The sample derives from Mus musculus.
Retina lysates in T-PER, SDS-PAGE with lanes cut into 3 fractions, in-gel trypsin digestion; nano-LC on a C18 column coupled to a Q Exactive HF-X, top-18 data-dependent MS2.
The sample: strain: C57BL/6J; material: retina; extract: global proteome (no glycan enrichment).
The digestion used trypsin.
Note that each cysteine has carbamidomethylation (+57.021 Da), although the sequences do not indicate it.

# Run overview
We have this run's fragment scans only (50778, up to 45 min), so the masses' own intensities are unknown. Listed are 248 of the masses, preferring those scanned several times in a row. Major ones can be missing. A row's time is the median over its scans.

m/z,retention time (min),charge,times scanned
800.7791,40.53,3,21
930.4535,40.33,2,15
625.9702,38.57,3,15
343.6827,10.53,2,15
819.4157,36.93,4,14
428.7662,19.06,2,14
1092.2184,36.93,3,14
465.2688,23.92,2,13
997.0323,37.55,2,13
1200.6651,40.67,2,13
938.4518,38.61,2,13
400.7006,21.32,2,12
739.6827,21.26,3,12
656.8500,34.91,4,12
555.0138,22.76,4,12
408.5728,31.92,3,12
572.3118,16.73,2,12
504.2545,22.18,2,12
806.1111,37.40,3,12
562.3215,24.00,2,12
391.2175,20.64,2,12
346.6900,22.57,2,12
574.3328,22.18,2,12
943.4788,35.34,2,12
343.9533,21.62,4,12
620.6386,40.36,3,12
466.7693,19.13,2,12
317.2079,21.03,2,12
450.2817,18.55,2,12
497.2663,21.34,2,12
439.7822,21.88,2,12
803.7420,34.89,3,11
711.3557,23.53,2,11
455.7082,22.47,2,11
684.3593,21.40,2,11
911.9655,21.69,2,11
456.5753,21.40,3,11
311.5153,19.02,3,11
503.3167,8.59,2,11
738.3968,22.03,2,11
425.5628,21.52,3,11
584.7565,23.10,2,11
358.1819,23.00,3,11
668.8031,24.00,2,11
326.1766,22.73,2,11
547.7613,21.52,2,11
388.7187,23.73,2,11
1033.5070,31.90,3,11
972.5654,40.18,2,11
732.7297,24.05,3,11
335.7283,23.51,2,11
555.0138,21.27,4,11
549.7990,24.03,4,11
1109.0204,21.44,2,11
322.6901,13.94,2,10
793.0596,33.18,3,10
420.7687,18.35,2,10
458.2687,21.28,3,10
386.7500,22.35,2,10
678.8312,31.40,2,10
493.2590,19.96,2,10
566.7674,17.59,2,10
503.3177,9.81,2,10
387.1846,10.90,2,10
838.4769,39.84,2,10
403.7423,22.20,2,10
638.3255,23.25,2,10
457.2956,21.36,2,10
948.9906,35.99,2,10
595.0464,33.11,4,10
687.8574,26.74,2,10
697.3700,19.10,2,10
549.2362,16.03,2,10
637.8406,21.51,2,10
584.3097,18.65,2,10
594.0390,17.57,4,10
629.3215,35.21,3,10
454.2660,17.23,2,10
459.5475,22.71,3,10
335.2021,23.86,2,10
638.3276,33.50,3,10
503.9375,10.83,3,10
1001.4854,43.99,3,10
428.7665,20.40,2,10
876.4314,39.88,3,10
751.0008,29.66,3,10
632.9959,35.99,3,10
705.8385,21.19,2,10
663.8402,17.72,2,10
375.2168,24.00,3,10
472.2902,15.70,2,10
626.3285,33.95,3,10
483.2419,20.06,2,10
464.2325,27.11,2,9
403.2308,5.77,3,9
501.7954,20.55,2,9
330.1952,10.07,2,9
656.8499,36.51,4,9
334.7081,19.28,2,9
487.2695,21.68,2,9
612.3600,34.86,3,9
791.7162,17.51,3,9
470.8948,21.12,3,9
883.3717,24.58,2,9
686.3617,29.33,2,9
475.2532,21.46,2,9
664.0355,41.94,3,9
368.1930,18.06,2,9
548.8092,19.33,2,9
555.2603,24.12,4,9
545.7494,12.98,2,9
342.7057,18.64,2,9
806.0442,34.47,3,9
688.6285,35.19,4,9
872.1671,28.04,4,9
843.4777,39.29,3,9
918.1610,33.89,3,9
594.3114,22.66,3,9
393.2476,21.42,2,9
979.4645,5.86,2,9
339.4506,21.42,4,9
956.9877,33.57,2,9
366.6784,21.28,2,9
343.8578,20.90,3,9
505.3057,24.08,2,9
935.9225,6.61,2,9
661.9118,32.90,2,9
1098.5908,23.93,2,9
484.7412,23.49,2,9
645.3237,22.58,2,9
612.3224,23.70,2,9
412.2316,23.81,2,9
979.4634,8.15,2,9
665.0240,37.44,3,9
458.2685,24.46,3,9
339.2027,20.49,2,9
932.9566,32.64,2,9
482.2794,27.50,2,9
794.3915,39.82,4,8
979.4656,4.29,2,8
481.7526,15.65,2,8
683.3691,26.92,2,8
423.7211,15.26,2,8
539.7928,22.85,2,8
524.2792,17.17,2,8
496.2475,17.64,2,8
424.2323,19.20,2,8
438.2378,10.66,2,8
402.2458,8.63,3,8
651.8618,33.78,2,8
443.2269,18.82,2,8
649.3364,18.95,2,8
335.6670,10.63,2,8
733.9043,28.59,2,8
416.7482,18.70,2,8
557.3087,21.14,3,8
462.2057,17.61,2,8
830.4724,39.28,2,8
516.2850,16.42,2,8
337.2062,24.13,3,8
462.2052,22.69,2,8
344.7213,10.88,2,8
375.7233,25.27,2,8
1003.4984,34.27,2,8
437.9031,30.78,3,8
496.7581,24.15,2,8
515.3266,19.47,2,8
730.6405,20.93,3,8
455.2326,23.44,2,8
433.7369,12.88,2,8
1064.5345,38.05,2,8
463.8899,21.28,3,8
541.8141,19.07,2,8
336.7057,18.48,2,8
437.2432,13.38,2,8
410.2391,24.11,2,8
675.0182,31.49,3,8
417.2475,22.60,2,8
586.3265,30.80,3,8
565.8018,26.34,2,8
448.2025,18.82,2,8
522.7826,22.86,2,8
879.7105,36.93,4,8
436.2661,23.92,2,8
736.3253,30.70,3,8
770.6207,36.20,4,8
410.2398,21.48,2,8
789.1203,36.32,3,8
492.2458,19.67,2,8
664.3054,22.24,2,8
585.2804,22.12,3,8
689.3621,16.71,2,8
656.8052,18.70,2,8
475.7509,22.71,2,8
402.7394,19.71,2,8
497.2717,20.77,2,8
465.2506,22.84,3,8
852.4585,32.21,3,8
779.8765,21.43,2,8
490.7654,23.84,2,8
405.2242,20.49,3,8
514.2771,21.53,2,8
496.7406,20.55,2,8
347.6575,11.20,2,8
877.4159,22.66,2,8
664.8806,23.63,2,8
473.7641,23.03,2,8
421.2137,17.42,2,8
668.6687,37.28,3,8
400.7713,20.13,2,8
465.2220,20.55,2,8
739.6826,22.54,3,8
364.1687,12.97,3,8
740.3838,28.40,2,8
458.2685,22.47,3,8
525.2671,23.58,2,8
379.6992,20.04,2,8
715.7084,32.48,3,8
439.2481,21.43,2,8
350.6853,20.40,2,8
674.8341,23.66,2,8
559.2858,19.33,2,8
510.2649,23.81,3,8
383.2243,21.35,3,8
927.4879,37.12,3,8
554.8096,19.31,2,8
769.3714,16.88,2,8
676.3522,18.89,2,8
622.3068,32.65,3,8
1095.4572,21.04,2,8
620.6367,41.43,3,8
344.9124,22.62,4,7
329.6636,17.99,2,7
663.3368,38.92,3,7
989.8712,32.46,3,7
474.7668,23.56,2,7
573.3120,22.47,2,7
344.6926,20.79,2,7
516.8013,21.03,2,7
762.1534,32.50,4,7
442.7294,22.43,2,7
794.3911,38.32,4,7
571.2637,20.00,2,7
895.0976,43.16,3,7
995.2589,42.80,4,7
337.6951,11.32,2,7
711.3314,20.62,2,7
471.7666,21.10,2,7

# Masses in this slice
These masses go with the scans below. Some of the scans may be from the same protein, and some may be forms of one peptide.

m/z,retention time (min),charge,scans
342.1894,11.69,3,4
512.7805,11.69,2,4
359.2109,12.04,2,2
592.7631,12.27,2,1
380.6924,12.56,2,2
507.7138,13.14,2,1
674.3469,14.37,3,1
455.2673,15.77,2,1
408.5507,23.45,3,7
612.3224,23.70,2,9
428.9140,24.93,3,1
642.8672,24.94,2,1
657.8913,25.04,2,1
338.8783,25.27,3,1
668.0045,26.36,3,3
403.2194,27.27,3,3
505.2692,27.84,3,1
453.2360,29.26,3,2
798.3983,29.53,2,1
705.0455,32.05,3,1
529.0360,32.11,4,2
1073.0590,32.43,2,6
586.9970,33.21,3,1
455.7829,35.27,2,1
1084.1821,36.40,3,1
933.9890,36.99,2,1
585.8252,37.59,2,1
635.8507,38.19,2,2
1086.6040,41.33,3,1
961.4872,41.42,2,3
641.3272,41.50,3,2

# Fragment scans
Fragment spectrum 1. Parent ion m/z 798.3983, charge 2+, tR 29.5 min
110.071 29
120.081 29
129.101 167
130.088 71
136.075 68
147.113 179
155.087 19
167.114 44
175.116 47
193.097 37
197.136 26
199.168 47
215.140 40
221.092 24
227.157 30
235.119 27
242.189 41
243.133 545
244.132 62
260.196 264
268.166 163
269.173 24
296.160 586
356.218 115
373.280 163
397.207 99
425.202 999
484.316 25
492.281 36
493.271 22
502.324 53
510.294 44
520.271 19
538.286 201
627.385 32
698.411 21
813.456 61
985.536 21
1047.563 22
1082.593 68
Top candidate: GYAGTPGFM[+15.9949]APELLR
Conf.: high
Assigned peaks:
- 175.116: y_1+
- 627.385: y_5+
- 698.411: y_6+
- 221.092: b_2+
- 1082.593: y_10-CH4SO+
- 193.097: a_2+
- 120.081: immonium F
- 136.075: immonium Y

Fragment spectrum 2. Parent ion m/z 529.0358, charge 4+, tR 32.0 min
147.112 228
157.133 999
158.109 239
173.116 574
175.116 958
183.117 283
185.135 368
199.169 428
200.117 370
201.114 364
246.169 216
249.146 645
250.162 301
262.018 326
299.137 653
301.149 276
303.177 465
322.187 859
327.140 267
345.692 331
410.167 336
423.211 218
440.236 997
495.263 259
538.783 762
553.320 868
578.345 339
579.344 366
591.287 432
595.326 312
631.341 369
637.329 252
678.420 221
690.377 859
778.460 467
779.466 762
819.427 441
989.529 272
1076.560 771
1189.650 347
Top candidate: AIYYTAQIISGLEHLHQR
Conf.: very high
Assigned peaks:
- 175.116: y_1+
- 303.177: y_2+
- 440.236: y_3+
- 553.320: y_4+
- 690.377: y_5+
- 345.692: y_5++
- 819.427: y_6+
- 989.529: y_8+
- 495.263: y_8++
- 1076.560: y_9+
- 538.783: y_9++
- 1189.650: y_10+
- 595.326: y_10++
- 423.211: y_3-NH3+
- 157.133: a_2+
- 301.149: internal-TAQ

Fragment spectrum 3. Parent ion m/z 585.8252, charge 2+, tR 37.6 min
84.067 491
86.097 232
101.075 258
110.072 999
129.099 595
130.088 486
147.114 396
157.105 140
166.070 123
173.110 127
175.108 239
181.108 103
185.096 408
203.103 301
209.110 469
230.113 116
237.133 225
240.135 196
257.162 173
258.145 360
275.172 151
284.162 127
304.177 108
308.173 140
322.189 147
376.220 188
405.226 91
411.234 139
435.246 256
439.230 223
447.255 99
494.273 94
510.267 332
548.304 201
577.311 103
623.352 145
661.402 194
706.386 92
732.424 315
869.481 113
Top candidate: GYLLTLDFTK
Conf.: high
Assigned peaks:
- 147.114: y_1+
- 510.267: y_4+
- 623.352: y_5+
- 447.255: b_4+
- 548.304: b_5+
- 661.402: b_6+
- 130.088: y_1-NH3+
- 706.386: y_6-H2O+
- 577.311: precursor-NH3++
- 86.097: immonium L/I

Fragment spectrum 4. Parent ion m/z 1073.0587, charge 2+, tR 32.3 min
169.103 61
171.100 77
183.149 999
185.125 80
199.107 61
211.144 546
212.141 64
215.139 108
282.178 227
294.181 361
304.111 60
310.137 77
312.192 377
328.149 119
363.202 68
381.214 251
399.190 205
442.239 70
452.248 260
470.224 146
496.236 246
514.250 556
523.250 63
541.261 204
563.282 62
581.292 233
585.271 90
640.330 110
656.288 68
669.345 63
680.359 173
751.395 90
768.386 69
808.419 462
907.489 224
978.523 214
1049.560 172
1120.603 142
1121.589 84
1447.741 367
Top candidate: LAPITSDPTEAAAVGAVEASFK
Conf.: very high
Assigned peaks:
- 294.181: y_2+
- 381.214: y_3+
- 452.248: y_4+
- 581.292: y_5+
- 680.359: y_6+
- 751.395: y_7+
- 808.419: y_8+
- 907.489: y_9+
- 978.523: y_10+
- 1049.560: y_11+
- 1120.603: y_12+
- 1447.741: y_15+
- 282.178: b_3+
- 363.202: y_3-H2O+
- 563.282: y_5-H2O+
- 183.149: internal-PI-CO
- 199.107: internal-PT
- 211.144: internal-PI
- 215.139: internal-IT
- 304.111: internal-TSD
- 310.137: internal-PTE-H2O
- 312.192: internal-PIT
- 328.149: internal-PTE
- 470.224: internal-PTEAA
- 514.250: internal-PITSD
- 541.261: internal-PTEAAA

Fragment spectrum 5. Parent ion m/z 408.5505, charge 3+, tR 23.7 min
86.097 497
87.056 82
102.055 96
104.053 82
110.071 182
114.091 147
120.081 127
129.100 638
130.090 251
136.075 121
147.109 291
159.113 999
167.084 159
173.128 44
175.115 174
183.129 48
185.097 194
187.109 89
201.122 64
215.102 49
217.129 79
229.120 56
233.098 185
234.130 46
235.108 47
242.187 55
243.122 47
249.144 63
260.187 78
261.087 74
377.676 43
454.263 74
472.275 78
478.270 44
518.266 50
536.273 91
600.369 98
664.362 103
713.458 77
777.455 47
Top candidate: SVEMLKEM[+15.9949]IK
Conf.: high
Assigned peaks:
- 536.273: y_4+
- 664.362: y_5+
- 777.455: y_6+
- 187.109: b_2+
- 242.187: y_2-H2O+
- 472.275: y_4-CH4SO+
- 518.266: y_4-H2O+
- 600.369: y_5-CH4SO+
- 713.458: y_6-CH4SO+
- 159.113: a_2+
- 86.097: immonium L/I
- 102.055: immonium E
- 104.053: immonium M

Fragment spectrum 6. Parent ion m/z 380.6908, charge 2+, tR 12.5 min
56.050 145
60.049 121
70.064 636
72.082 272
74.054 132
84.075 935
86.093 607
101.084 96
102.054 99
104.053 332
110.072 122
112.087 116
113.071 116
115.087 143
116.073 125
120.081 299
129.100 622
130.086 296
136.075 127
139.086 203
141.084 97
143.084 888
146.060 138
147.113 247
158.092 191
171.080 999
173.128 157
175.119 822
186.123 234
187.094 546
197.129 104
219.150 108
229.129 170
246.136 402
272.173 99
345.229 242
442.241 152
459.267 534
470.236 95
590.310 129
Top candidate: [+26.0157]-SGMNVAR
Conf.: high
Assigned peaks:
- 175.119: y_1+
- 345.229: y_3+
- 459.267: y_4+
- 590.310: y_5+
- 171.080: b_2+
- 158.092: y_1-NH3+
- 229.129: y_2-NH3+
- 442.241: y_4-NH3+
- 143.084: a_2+
- 72.082: immonium V
- 104.053: immonium M
- 112.087: immonium R-NH3

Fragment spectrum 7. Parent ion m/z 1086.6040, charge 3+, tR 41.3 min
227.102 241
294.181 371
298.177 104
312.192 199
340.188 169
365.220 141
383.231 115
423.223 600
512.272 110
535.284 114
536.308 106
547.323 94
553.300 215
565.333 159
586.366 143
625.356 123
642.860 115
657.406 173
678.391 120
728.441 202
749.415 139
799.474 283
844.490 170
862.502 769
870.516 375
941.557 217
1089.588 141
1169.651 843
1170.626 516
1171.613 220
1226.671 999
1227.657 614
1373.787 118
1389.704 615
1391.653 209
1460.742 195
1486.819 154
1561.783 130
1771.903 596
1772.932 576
Top candidate: SPLPSAPVLPELTAIPLTAYGPMAAAAAAAAVVR
Conf.: high
Assigned peaks:
- 586.366: y_6+
- 657.406: y_7+
- 728.441: y_8+
- 799.474: y_9+
- 870.516: y_10+
- 941.557: y_11+
- 1169.651: y_13+
- 1226.671: y_14+
- 1389.704: y_15+
- 1460.742: y_16+
- 298.177: b_3+
- 553.300: b_6+
- 749.415: b_8+
- 862.502: b_9+
- 1373.787: b_14+
- 535.284: b_6-H2O+
- 844.490: b_9-H2O+
- 227.102: internal-PE
- 294.181: internal-PLT-H2O
- 312.192: internal-PLT
- 340.188: internal-LPE
- 383.231: internal-TAIP
- 512.272: internal-PELTA
- 536.308: internal-PVLPE
- 565.333: internal-PSAPVL
- 625.356: internal-PELTAI

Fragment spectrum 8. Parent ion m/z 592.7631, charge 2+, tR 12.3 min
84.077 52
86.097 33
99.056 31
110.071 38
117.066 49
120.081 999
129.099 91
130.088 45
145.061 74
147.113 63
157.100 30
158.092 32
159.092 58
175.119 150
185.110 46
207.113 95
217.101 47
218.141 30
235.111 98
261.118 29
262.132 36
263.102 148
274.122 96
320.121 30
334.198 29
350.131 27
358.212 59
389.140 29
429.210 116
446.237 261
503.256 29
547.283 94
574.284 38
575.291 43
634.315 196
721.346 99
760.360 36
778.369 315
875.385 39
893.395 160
Top candidate: GSFDGSSTPSSR
Conf.: very high
Assigned peaks:
- 175.119: y_1+
- 446.237: y_4+
- 547.283: y_5+
- 634.315: y_6+
- 721.346: y_7+
- 778.369: y_8+
- 893.395: y_9+
- 145.061: b_2+
- 158.092: y_1-NH3+
- 429.210: y_4-NH3+
- 760.360: y_8-H2O+
- 875.385: y_9-H2O+
- 274.122: b_3-H2O+
- 117.066: a_2+
- 263.102: internal-FD
- 120.081: immonium F

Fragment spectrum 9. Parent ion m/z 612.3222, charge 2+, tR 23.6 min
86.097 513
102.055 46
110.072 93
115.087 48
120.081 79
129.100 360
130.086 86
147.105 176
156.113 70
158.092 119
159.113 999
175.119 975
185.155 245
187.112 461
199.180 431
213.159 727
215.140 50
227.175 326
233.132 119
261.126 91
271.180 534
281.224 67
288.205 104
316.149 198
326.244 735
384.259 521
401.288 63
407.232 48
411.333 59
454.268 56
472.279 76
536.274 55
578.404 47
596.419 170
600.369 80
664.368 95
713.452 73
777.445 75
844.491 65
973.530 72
Same neutral mass as scan 5, in a different charge state and at about the same time. Shared peaks include scan 5's y_4+, y_5+ and y_6+.
Top candidate: SVEMLKEM[+15.9949]IK
Conf.: very high
Assigned peaks:
- 407.232: y_3+
- 536.274: y_4+
- 664.368: y_5+
- 777.445: y_6+
- 316.149: b_3+
- 130.086: y_1-NH3+
- 472.279: y_4-CH4SO+
- 600.369: y_5-CH4SO+
- 713.452: y_6-CH4SO+
- 844.491: y_7-CH4SO+
- 973.530: y_8-CH4SO+
- 159.113: a_2+
- 86.097: immonium L/I
- 102.055: immonium E

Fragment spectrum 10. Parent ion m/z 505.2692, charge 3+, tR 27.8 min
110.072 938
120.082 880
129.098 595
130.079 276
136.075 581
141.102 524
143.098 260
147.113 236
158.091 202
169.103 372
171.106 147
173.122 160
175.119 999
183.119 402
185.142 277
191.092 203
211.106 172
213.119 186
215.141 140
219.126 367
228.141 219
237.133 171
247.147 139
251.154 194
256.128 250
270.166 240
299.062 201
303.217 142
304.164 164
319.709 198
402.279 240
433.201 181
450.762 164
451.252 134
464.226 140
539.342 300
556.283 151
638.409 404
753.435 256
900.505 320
Top candidate: INPASMFDVHVKR
Conf.: very high
Assigned peaks:
- 175.119: y_1+
- 303.217: y_2+
- 402.279: y_3+
- 539.342: y_4+
- 638.409: y_5+
- 319.709: y_5++
- 753.435: y_6+
- 900.505: y_7+
- 450.762: y_7++
- 158.091: y_1-NH3+
- 211.106: b_2-NH3+
- 237.133: internal-VH
- 256.128: internal-PAS
- 110.072: immonium H
- 120.082: immonium F

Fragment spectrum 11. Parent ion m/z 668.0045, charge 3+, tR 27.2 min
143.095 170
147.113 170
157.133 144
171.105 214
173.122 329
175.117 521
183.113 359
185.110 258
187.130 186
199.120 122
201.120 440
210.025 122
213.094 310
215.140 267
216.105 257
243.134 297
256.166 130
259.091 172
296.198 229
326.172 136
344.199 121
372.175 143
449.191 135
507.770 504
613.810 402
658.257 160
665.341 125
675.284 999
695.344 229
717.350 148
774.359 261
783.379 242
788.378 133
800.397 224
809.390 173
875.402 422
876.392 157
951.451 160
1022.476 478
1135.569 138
Top candidate: AALEEVYPDLTPEENRR
Conf.: high
Assigned peaks:
- 175.117: y_1+
- 800.397: y_6+
- 507.770: y_8++
- 613.810: y_10++
- 695.344: y_11++
- 809.390: y_13++
- 256.166: b_3+
- 783.379: y_6-NH3+
- 326.172: internal-PDL
- 372.175: internal-LEE

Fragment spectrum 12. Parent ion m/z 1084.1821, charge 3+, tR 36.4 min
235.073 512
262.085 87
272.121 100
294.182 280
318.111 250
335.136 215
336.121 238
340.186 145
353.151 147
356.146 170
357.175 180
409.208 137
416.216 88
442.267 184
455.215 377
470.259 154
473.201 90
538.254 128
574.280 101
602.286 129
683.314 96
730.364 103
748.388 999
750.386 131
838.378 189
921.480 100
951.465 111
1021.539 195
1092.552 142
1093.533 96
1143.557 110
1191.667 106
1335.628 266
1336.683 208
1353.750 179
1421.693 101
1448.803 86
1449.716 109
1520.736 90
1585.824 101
Top candidate: SM[+15.9949]TCPTTGIPEEMLTHIGSVASSVPLEDFK
Conf.: high
Assigned peaks:
- 294.182: y_2+
- 409.208: y_3+
- 538.254: y_4+
- 748.388: y_6+
- 1021.539: y_9+
- 1092.552: y_10+
- 1585.824: y_15+
- 1143.557: y_21++
- 235.073: b_2+
- 336.121: b_3+
- 1421.693: b_27++
- 730.364: y_6-H2O+
- 1449.716: y_27-NH3++
- 318.111: b_3-H2O+
- 262.085: internal-TC
- 340.186: internal-IPE
- 356.146: internal-PEE
- 357.175: internal-PTTG
- 455.215: internal-PLED
- 470.259: internal-PTTGI
- 602.286: internal-PLEDF

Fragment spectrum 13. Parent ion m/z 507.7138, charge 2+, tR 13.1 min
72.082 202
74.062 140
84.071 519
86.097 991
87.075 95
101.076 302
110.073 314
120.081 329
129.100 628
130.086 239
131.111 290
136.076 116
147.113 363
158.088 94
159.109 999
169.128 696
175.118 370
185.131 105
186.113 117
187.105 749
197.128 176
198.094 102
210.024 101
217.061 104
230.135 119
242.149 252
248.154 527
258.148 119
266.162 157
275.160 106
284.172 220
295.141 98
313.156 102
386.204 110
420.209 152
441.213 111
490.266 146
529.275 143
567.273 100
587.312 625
Top candidate: M[+15.9949]NDAFGDTK
Conf.: high
Assigned peaks:
- 147.113: y_1+
- 420.209: y_4+
- 567.273: y_5+
- 130.086: y_1-NH3+
- 120.081: immonium F

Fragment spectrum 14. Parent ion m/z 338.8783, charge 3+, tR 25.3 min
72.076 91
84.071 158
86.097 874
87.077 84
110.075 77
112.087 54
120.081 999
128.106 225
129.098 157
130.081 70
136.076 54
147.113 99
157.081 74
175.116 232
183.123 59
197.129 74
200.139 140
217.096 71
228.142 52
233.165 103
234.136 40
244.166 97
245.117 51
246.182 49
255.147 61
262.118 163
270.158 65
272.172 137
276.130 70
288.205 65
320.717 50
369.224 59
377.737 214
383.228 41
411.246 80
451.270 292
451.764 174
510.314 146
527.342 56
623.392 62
Top candidate: LFNIVRPR
Conf.: very high
Assigned peaks:
- 272.172: y_2+
- 527.342: y_4+
- 320.717: y_5++
- 377.737: y_6++
- 451.270: y_7++
- 255.147: y_2-NH3+
- 411.246: y_3-NH3+
- 510.314: y_4-NH3+
- 369.224: y_6-NH3++
- 233.165: a_2+
- 262.118: internal-FN
- 86.097: immonium L/I
- 112.087: immonium R-NH3
- 120.081: immonium F

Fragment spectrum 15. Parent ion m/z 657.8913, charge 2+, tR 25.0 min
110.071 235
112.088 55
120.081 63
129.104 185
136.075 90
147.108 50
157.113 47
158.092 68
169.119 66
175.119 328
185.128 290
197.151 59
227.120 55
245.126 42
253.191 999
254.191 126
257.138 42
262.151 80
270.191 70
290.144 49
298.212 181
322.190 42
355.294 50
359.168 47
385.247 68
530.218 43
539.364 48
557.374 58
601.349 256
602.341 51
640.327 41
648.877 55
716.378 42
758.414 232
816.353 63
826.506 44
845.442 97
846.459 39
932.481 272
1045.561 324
Top candidate: TLKEQLNLLSR
Conf.: low
Assigned peaks:
- 175.119: y_1+
- 262.151: y_2+
- 158.092: y_1-NH3+
- 245.126: y_2-NH3+
- 648.877: precursor-H2O++
- 112.088: immonium R-NH3

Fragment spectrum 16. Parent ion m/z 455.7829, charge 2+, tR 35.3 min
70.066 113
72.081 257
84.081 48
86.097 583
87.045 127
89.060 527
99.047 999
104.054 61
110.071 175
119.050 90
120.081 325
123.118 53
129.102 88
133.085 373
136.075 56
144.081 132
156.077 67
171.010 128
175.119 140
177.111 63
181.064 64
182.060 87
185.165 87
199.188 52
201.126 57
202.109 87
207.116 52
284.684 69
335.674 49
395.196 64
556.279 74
Top candidate: no peptide assigned

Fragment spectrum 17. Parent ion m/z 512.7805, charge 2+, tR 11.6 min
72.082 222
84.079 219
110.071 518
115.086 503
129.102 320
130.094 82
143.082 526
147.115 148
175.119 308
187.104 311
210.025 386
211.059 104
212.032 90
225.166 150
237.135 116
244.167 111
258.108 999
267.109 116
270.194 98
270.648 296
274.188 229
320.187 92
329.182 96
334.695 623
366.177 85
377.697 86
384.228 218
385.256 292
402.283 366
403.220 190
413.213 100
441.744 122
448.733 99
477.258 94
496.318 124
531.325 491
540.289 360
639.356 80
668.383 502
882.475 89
Top candidate: AADVHEVRK
Conf.: very high
Assigned peaks:
- 147.115: y_1+
- 402.283: y_3+
- 531.325: y_4+
- 668.383: y_5+
- 334.695: y_5++
- 384.228: y_6++
- 882.475: y_7+
- 441.744: y_7++
- 477.258: y_8++
- 143.082: b_2+
- 258.108: b_3+
- 129.102: y_1-H2O+
- 385.256: y_3-NH3+
- 115.086: a_2+
- 237.135: internal-VH
- 267.109: internal-HE
- 366.177: internal-VHE
- 72.082: immonium V
- 110.071: immonium H

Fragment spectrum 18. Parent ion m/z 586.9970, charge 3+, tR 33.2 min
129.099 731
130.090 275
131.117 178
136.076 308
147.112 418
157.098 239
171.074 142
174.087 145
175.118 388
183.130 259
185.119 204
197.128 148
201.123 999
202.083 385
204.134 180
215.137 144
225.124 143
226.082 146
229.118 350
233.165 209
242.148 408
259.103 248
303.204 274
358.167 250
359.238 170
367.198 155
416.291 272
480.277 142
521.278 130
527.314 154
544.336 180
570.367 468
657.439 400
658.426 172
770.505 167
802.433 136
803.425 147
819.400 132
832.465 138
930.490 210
Top candidate: NSGVLFENQLLQIGVK
Conf.: very high
Assigned peaks:
- 147.112: y_1+
- 303.204: y_3+
- 416.291: y_4+
- 544.336: y_5+
- 657.439: y_6+
- 770.505: y_7+
- 202.083: b_2+
- 259.103: b_3+
- 358.167: b_4+
- 527.314: y_5-NH3+
- 174.087: a_2+

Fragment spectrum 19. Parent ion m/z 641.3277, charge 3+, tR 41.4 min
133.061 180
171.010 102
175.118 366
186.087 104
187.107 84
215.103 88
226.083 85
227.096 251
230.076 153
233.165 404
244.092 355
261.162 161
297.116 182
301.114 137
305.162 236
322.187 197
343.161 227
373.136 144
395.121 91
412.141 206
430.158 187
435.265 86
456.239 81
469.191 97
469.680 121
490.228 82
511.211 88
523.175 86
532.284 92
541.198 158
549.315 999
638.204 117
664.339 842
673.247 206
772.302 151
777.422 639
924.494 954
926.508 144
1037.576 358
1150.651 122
Top candidate: DQEGQDVLLFIDNIFR
Conf.: very high
Assigned peaks:
- 175.118: y_1+
- 322.187: y_2+
- 435.265: y_3+
- 549.315: y_4+
- 664.339: y_5+
- 777.422: y_6+
- 924.494: y_7+
- 1037.576: y_8+
- 1150.651: y_9+
- 244.092: b_2+
- 373.136: b_3+
- 430.158: b_4+
- 673.247: b_6+
- 772.302: b_7+
- 305.162: y_2-NH3+
- 532.284: y_4-NH3+
- 226.083: b_2-H2O+
- 412.141: b_4-H2O+
- 186.087: internal-GQ
- 187.107: internal-DV-CO
- 215.103: internal-DV
- 230.076: internal-DN
- 233.165: internal-LF-CO
- 261.162: internal-LF
- 301.114: internal-GQD
- 343.161: internal-QDV
- 490.228: internal-FIDN

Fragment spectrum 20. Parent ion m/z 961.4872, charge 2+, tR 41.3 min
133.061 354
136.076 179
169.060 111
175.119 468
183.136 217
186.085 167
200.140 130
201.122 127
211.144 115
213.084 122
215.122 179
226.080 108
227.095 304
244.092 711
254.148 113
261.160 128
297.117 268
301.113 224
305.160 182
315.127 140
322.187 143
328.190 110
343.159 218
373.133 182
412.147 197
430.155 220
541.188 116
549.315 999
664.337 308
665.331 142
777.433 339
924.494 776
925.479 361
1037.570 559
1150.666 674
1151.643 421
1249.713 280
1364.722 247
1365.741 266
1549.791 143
Same neutral mass as scan 19, in a different charge state and at about the same time. The peaks in common include that scan's y_1+, y_2+, y_4+, y_5+, y_6+, y_7+, y_8+ and y_9+.
Top candidate: DQEGQDVLLFIDNIFR
Conf.: very high
Assigned peaks:
- 175.119: y_1+
- 322.187: y_2+
- 549.315: y_4+
- 664.337: y_5+
- 777.433: y_6+
- 924.494: y_7+
- 1037.570: y_8+
- 1150.666: y_9+
- 1249.713: y_10+
- 244.092: b_2+
- 373.133: b_3+
- 430.155: b_4+
- 305.160: y_2-NH3+
- 226.080: b_2-H2O+
- 412.147: b_4-H2O+
- 541.188: b_5-NH3+
- 186.085: internal-GQ
- 261.160: internal-LF
- 297.117: internal-QEG-H2O
- 301.113: internal-GQD
- 315.127: internal-QEG
- 343.159: internal-QDV

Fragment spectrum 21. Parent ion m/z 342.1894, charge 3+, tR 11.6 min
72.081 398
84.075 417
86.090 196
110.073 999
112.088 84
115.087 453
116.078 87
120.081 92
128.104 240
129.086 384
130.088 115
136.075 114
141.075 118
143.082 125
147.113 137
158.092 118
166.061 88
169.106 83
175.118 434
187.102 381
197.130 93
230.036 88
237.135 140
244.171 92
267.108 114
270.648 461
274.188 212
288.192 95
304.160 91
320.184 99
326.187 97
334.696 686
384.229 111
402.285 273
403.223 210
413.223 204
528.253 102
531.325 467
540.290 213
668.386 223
Same neutral mass as scan 17, at another charge and at about the same time. Shared peaks include scan 17's b_2+, y_1+, y_3+, y_4+, y_5+, y_5++ and y_6++.
Top candidate: AADVHEVRK
Conf.: moderate
Alternatives: KAADVHEVR, very low
Assigned peaks for the leading candidate:
- 147.113: y_1+
- 402.285: y_3+
- 531.325: y_4+
- 668.386: y_5+
- 334.696: y_5++
- 384.229: y_6++
- 143.082: b_2+
- 130.088: y_1-NH3+
- 326.187: y_5-NH3++
- 115.087: a_2+
- 237.135: internal-VH
- 267.108: internal-HE
- 72.081: immonium V
- 110.073: immonium H
- 112.088: immonium R-NH3

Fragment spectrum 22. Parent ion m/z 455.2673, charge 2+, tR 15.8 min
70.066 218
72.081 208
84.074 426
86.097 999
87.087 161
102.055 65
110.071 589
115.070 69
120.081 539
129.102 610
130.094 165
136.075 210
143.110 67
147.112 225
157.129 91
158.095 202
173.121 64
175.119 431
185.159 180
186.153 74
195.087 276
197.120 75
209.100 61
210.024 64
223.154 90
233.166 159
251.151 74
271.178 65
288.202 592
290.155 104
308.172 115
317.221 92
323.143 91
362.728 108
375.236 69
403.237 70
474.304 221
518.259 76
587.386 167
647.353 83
Top candidate: NAHLVSLR
Conf.: very high
Assigned peaks:
- 175.119: y_1+
- 288.202: y_2+
- 375.236: y_3+
- 474.304: y_4+
- 587.386: y_5+
- 362.728: y_6++
- 323.143: b_3+
- 271.178: y_2-NH3+
- 158.095: a_2+
- 223.154: internal-HL-CO
- 251.151: internal-HL
- 72.081: immonium V
- 86.097: immonium L/I
- 110.071: immonium H

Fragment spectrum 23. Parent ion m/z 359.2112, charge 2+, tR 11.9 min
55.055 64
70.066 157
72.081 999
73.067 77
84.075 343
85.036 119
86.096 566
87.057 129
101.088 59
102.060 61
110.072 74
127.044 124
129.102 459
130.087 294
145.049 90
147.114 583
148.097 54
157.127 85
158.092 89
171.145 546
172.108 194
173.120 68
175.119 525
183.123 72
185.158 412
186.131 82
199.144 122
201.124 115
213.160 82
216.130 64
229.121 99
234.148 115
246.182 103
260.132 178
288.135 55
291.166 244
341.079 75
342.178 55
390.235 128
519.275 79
Top candidate: VVEVGSK
Conf.: very high
Assigned peaks:
- 147.114: y_1+
- 234.148: y_2+
- 291.166: y_3+
- 390.235: y_4+
- 519.275: y_5+
- 199.144: b_2+
- 129.102: y_1-H2O+
- 130.087: y_1-NH3+
- 72.081: immonium V

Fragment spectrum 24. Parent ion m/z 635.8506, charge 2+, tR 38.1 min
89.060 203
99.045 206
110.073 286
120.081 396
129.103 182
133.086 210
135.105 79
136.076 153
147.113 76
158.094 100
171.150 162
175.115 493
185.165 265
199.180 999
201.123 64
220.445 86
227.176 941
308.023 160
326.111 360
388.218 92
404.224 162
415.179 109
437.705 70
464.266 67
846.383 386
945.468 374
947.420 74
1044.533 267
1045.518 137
Top candidate: none found

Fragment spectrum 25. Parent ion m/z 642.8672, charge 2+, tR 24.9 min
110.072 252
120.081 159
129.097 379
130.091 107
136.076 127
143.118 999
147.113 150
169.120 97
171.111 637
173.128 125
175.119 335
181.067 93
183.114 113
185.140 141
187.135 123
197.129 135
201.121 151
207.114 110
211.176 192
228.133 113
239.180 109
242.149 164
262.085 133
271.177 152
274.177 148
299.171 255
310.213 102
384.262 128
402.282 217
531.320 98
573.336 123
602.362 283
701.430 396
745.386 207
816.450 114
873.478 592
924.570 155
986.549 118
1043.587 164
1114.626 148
Top candidate: GIAGLGDVAEVRK
Conf.: very high
Assigned peaks:
- 147.113: y_1+
- 402.282: y_3+
- 531.320: y_4+
- 602.362: y_5+
- 701.430: y_6+
- 816.450: y_7+
- 873.478: y_8+
- 986.549: y_9+
- 1043.587: y_10+
- 1114.626: y_11+
- 171.111: b_2+
- 242.149: b_3+
- 299.171: b_4+
- 143.118: a_2+
- 271.177: a_4+
- 228.133: internal-GLG

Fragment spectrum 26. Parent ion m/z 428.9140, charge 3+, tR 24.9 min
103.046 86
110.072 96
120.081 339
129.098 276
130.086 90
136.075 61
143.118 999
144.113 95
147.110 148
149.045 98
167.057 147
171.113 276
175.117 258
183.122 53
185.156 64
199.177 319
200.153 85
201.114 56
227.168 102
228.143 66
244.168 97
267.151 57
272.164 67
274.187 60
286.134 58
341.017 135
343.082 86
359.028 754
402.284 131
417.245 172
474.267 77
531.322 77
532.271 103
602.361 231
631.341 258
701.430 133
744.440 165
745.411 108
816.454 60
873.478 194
The same neutral mass as scan 25, at another charge and at about the same time. The peaks in common include scan 25's b_2+, y_1+, y_3+, y_4+, y_5+, y_6+, y_7+ and y_8+.
Top candidate: GIAGLGDVAEVRK
Conf.: very high
Assigned peaks:
- 147.110: y_1+
- 402.284: y_3+
- 531.322: y_4+
- 602.361: y_5+
- 701.430: y_6+
- 816.454: y_7+
- 873.478: y_8+
- 171.113: b_2+
- 130.086: y_1-NH3+
- 143.118: a_2+

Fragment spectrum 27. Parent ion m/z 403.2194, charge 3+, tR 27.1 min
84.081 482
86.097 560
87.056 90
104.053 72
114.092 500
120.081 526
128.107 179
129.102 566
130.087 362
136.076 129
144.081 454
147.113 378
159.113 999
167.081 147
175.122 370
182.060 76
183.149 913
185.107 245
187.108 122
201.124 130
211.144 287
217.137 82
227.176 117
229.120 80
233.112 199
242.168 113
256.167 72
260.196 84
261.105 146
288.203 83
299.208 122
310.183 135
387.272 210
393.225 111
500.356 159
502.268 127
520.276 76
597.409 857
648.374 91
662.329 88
Against scan 5, this peptide measures about 15.99 Da lighter. The peaks in common include scan 5's b_2+. Shifted by that mass: that scan's y_4+ to 520.276, y_5+ to 648.374.
Top candidate: SVEMLKEMIK
Conf.: very high
Assigned peaks:
- 147.113: y_1+
- 260.196: y_2+
- 520.276: y_4+
- 648.374: y_5+
- 187.108: b_2+
- 129.102: y_1-H2O+
- 130.087: y_1-NH3+
- 502.268: y_4-H2O+
- 159.113: a_2+
- 84.081: immonium K-NH3
- 86.097: immonium L/I
- 104.053: immonium M

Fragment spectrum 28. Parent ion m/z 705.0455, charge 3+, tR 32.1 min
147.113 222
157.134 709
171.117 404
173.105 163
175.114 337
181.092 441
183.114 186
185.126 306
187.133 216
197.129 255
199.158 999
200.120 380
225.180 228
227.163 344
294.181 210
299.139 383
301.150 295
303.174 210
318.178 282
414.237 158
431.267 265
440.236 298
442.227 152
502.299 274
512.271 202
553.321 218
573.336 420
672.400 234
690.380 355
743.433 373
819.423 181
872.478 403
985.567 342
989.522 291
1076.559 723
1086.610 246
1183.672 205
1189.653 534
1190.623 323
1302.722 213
The same neutral mass as scan 2, in a different charge state and at about the same time. The peaks in common include scan 2's y_2+, y_3+, y_4+, y_5+, y_6+, y_8+, y_9+ and y_10+.
Top candidate: AIYYTAQIISGLEHLHQR
Conf.: very high
Assigned peaks:
- 303.174: y_2+
- 440.236: y_3+
- 553.321: y_4+
- 690.380: y_5+
- 819.423: y_6+
- 989.522: y_8+
- 1076.559: y_9+
- 1189.653: y_10+
- 1302.722: y_11+
- 185.126: b_2+
- 157.134: a_2+
- 301.150: internal-TAQ
- 414.237: internal-TAQI

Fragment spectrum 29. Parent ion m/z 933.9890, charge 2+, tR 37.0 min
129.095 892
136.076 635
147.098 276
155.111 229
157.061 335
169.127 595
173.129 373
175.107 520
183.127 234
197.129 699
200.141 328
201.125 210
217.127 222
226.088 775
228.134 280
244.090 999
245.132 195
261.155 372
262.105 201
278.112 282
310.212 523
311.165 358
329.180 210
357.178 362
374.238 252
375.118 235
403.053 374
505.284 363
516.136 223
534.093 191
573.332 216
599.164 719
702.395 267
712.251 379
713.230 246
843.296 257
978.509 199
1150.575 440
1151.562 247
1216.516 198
Top candidate: LKDFNVGDYIEAVLDR
Conf.: low
Assigned peaks:
- 573.332: y_5+
- 978.509: y_8+
- 1150.575: y_10+
- 136.076: immonium Y

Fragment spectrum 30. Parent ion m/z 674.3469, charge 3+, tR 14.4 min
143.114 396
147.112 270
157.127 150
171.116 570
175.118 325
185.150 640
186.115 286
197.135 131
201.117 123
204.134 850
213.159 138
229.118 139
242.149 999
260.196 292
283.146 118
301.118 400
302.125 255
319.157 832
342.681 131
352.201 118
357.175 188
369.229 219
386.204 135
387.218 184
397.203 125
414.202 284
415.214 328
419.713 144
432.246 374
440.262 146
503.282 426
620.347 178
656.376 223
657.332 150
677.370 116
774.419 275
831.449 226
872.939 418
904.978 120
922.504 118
Top candidate: IVAERPGTNSTGPGPM[+15.9949]APPR
Conf.: high
Assigned peaks:
- 175.118: y_1+
- 369.229: y_3+
- 440.262: y_4+
- 342.681: y_6++
- 419.713: y_8++
- 213.159: b_2+
- 352.201: y_3-NH3+
- 620.347: y_6-CH4SO+
- 677.370: y_7-CH4SO+
- 831.449: y_9-CH4SO+

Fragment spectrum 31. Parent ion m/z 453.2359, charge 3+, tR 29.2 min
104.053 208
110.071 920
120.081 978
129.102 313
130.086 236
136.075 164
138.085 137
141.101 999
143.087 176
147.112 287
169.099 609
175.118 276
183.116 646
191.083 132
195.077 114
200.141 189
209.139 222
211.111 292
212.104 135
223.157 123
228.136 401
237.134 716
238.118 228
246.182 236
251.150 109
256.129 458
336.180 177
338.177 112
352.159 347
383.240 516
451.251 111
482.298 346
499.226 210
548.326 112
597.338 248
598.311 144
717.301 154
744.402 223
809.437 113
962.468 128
Against scan 10, this peptide measures about 156.10 Da lighter. Moved by the same mass: that scan's y_2+ to 147.112 (y_1+ here), y_3+ to 246.182 (y_2+ here), y_4+ to 383.240 (y_3+ here), y_6+ to 597.338 (y_5+ here), y_7+ to 744.402 (y_6+ here).
Top candidate: INPASMFDVHVK
Conf.: very high
Assigned peaks:
- 147.112: y_1+
- 246.182: y_2+
- 383.240: y_3+
- 597.338: y_5+
- 744.402: y_6+
- 962.468: y_8+
- 228.136: b_2+
- 129.102: y_1-H2O+
- 130.086: y_1-NH3+
- 211.111: b_2-NH3+
- 200.141: a_2+
- 238.118: internal-PAS-H2O
- 256.129: internal-PAS
- 352.159: internal-DVH
- 104.053: immonium M
- 110.071: immonium H
- 120.081: immonium F

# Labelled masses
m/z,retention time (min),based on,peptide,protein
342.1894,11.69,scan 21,AADVHEVRK (uncertain),"Pkm, if the peptide is right"
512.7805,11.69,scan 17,AADVHEVRK,Pkm
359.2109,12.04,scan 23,VVEVGSK,Pkm
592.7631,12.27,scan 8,GSFDGSSTPSSR,Grk1
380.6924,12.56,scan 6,[+26.0157]-SGMNVAR,Pkm
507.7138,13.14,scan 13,M[+15.9949]NDAFGDTK,Trim28
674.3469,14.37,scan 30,IVAERPGTNSTGPGPM[+15.9949]APPR,Trim28
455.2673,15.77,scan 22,NAHLVSLR,Ogdhl
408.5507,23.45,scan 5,SVEMLKEM[+15.9949]IK,Pkm
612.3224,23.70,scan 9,SVEMLKEM[+15.9949]IK,Pkm
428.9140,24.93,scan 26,GIAGLGDVAEVRK,Pygb
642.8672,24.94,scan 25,GIAGLGDVAEVRK,Pygb
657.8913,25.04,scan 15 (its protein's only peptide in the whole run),TLKEQLNLLSR (uncertain),"Golgb1, if the peptide is right (rests on one peptide)"
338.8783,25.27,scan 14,LFNIVRPR,Xrn2
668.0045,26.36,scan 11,AALEEVYPDLTPEENRR,Xrn2
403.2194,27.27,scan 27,SVEMLKEMIK,Pkm
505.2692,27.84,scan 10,INPASMFDVHVKR,Pygb
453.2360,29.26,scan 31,INPASMFDVHVK,Pygb
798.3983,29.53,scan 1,GYAGTPGFM[+15.9949]APELLR,Grk1
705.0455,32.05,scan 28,AIYYTAQIISGLEHLHQR,Grk1
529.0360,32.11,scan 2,AIYYTAQIISGLEHLHQR,Grk1
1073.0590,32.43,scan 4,LAPITSDPTEAAAVGAVEASFK,Pkm
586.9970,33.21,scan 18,NSGVLFENQLLQIGVK,Ap2a1
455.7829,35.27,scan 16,unknown,-
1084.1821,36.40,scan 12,SM[+15.9949]TCPTTGIPEEMLTHIGSVASSVPLEDFK,Ogdhl
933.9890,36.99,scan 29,LKDFNVGDYIEAVLDR (uncertain),"Pygb, if the peptide is right"
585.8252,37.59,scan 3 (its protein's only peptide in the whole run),GYLLTLDFTK,Lamp1 (rests on one peptide)
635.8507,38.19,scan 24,unknown,-
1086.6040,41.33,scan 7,SPLPSAPVLPELTAIPLTAYGPMAAAAAAAAVVR,Msi1
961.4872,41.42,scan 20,DQEGQDVLLFIDNIFR,Atp5f1b
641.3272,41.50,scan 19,DQEGQDVLLFIDNIFR,Atp5f1b

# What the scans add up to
- Scans 1, 2, 8 and 28: 3 peptides of Rhodopsin kinase GRK1 (Grk1, Q9WVL4). These scans cover residues 20-31, 294-311 and 351-365 of its 564 residues.
- Scans 4, 5, 6, 9, 17, 23 and 27: 5 peptides of Pyruvate kinase PKM (Pkm, P52480). These scans cover residues 57-73, 167-173, 248-256 and 401-422 of its 531 residues. Scan 21 may belong here too.
- Scans 10, 25, 26 and 31: 3 peptides of Glycogen phosphorylase, brain form (Pygb, Q8CI94). These scans cover residues 18-30 and 558-570 of its 843 residues. Scan 29 may belong here too.
- Scans 11 and 14: 2 peptides of 5'-3' exoribonuclease 2 (Xrn2, Q9DBR1). These scans cover residues 88-95 and 660-676 of its 951 residues.
- Scans 12 and 22: 2 peptides of 2-oxoglutarate dehydrogenase-like, mitochondrial (Ogdhl, E9Q7L0). These scans cover residues 607-636 and 1005-1012 of its 1029 residues.
- Scans 13 and 30: 2 peptides of Transcription intermediary factor 1-beta (Trim28, Q62318). These scans cover residues 409-428 and 796-804 of its 834 residues.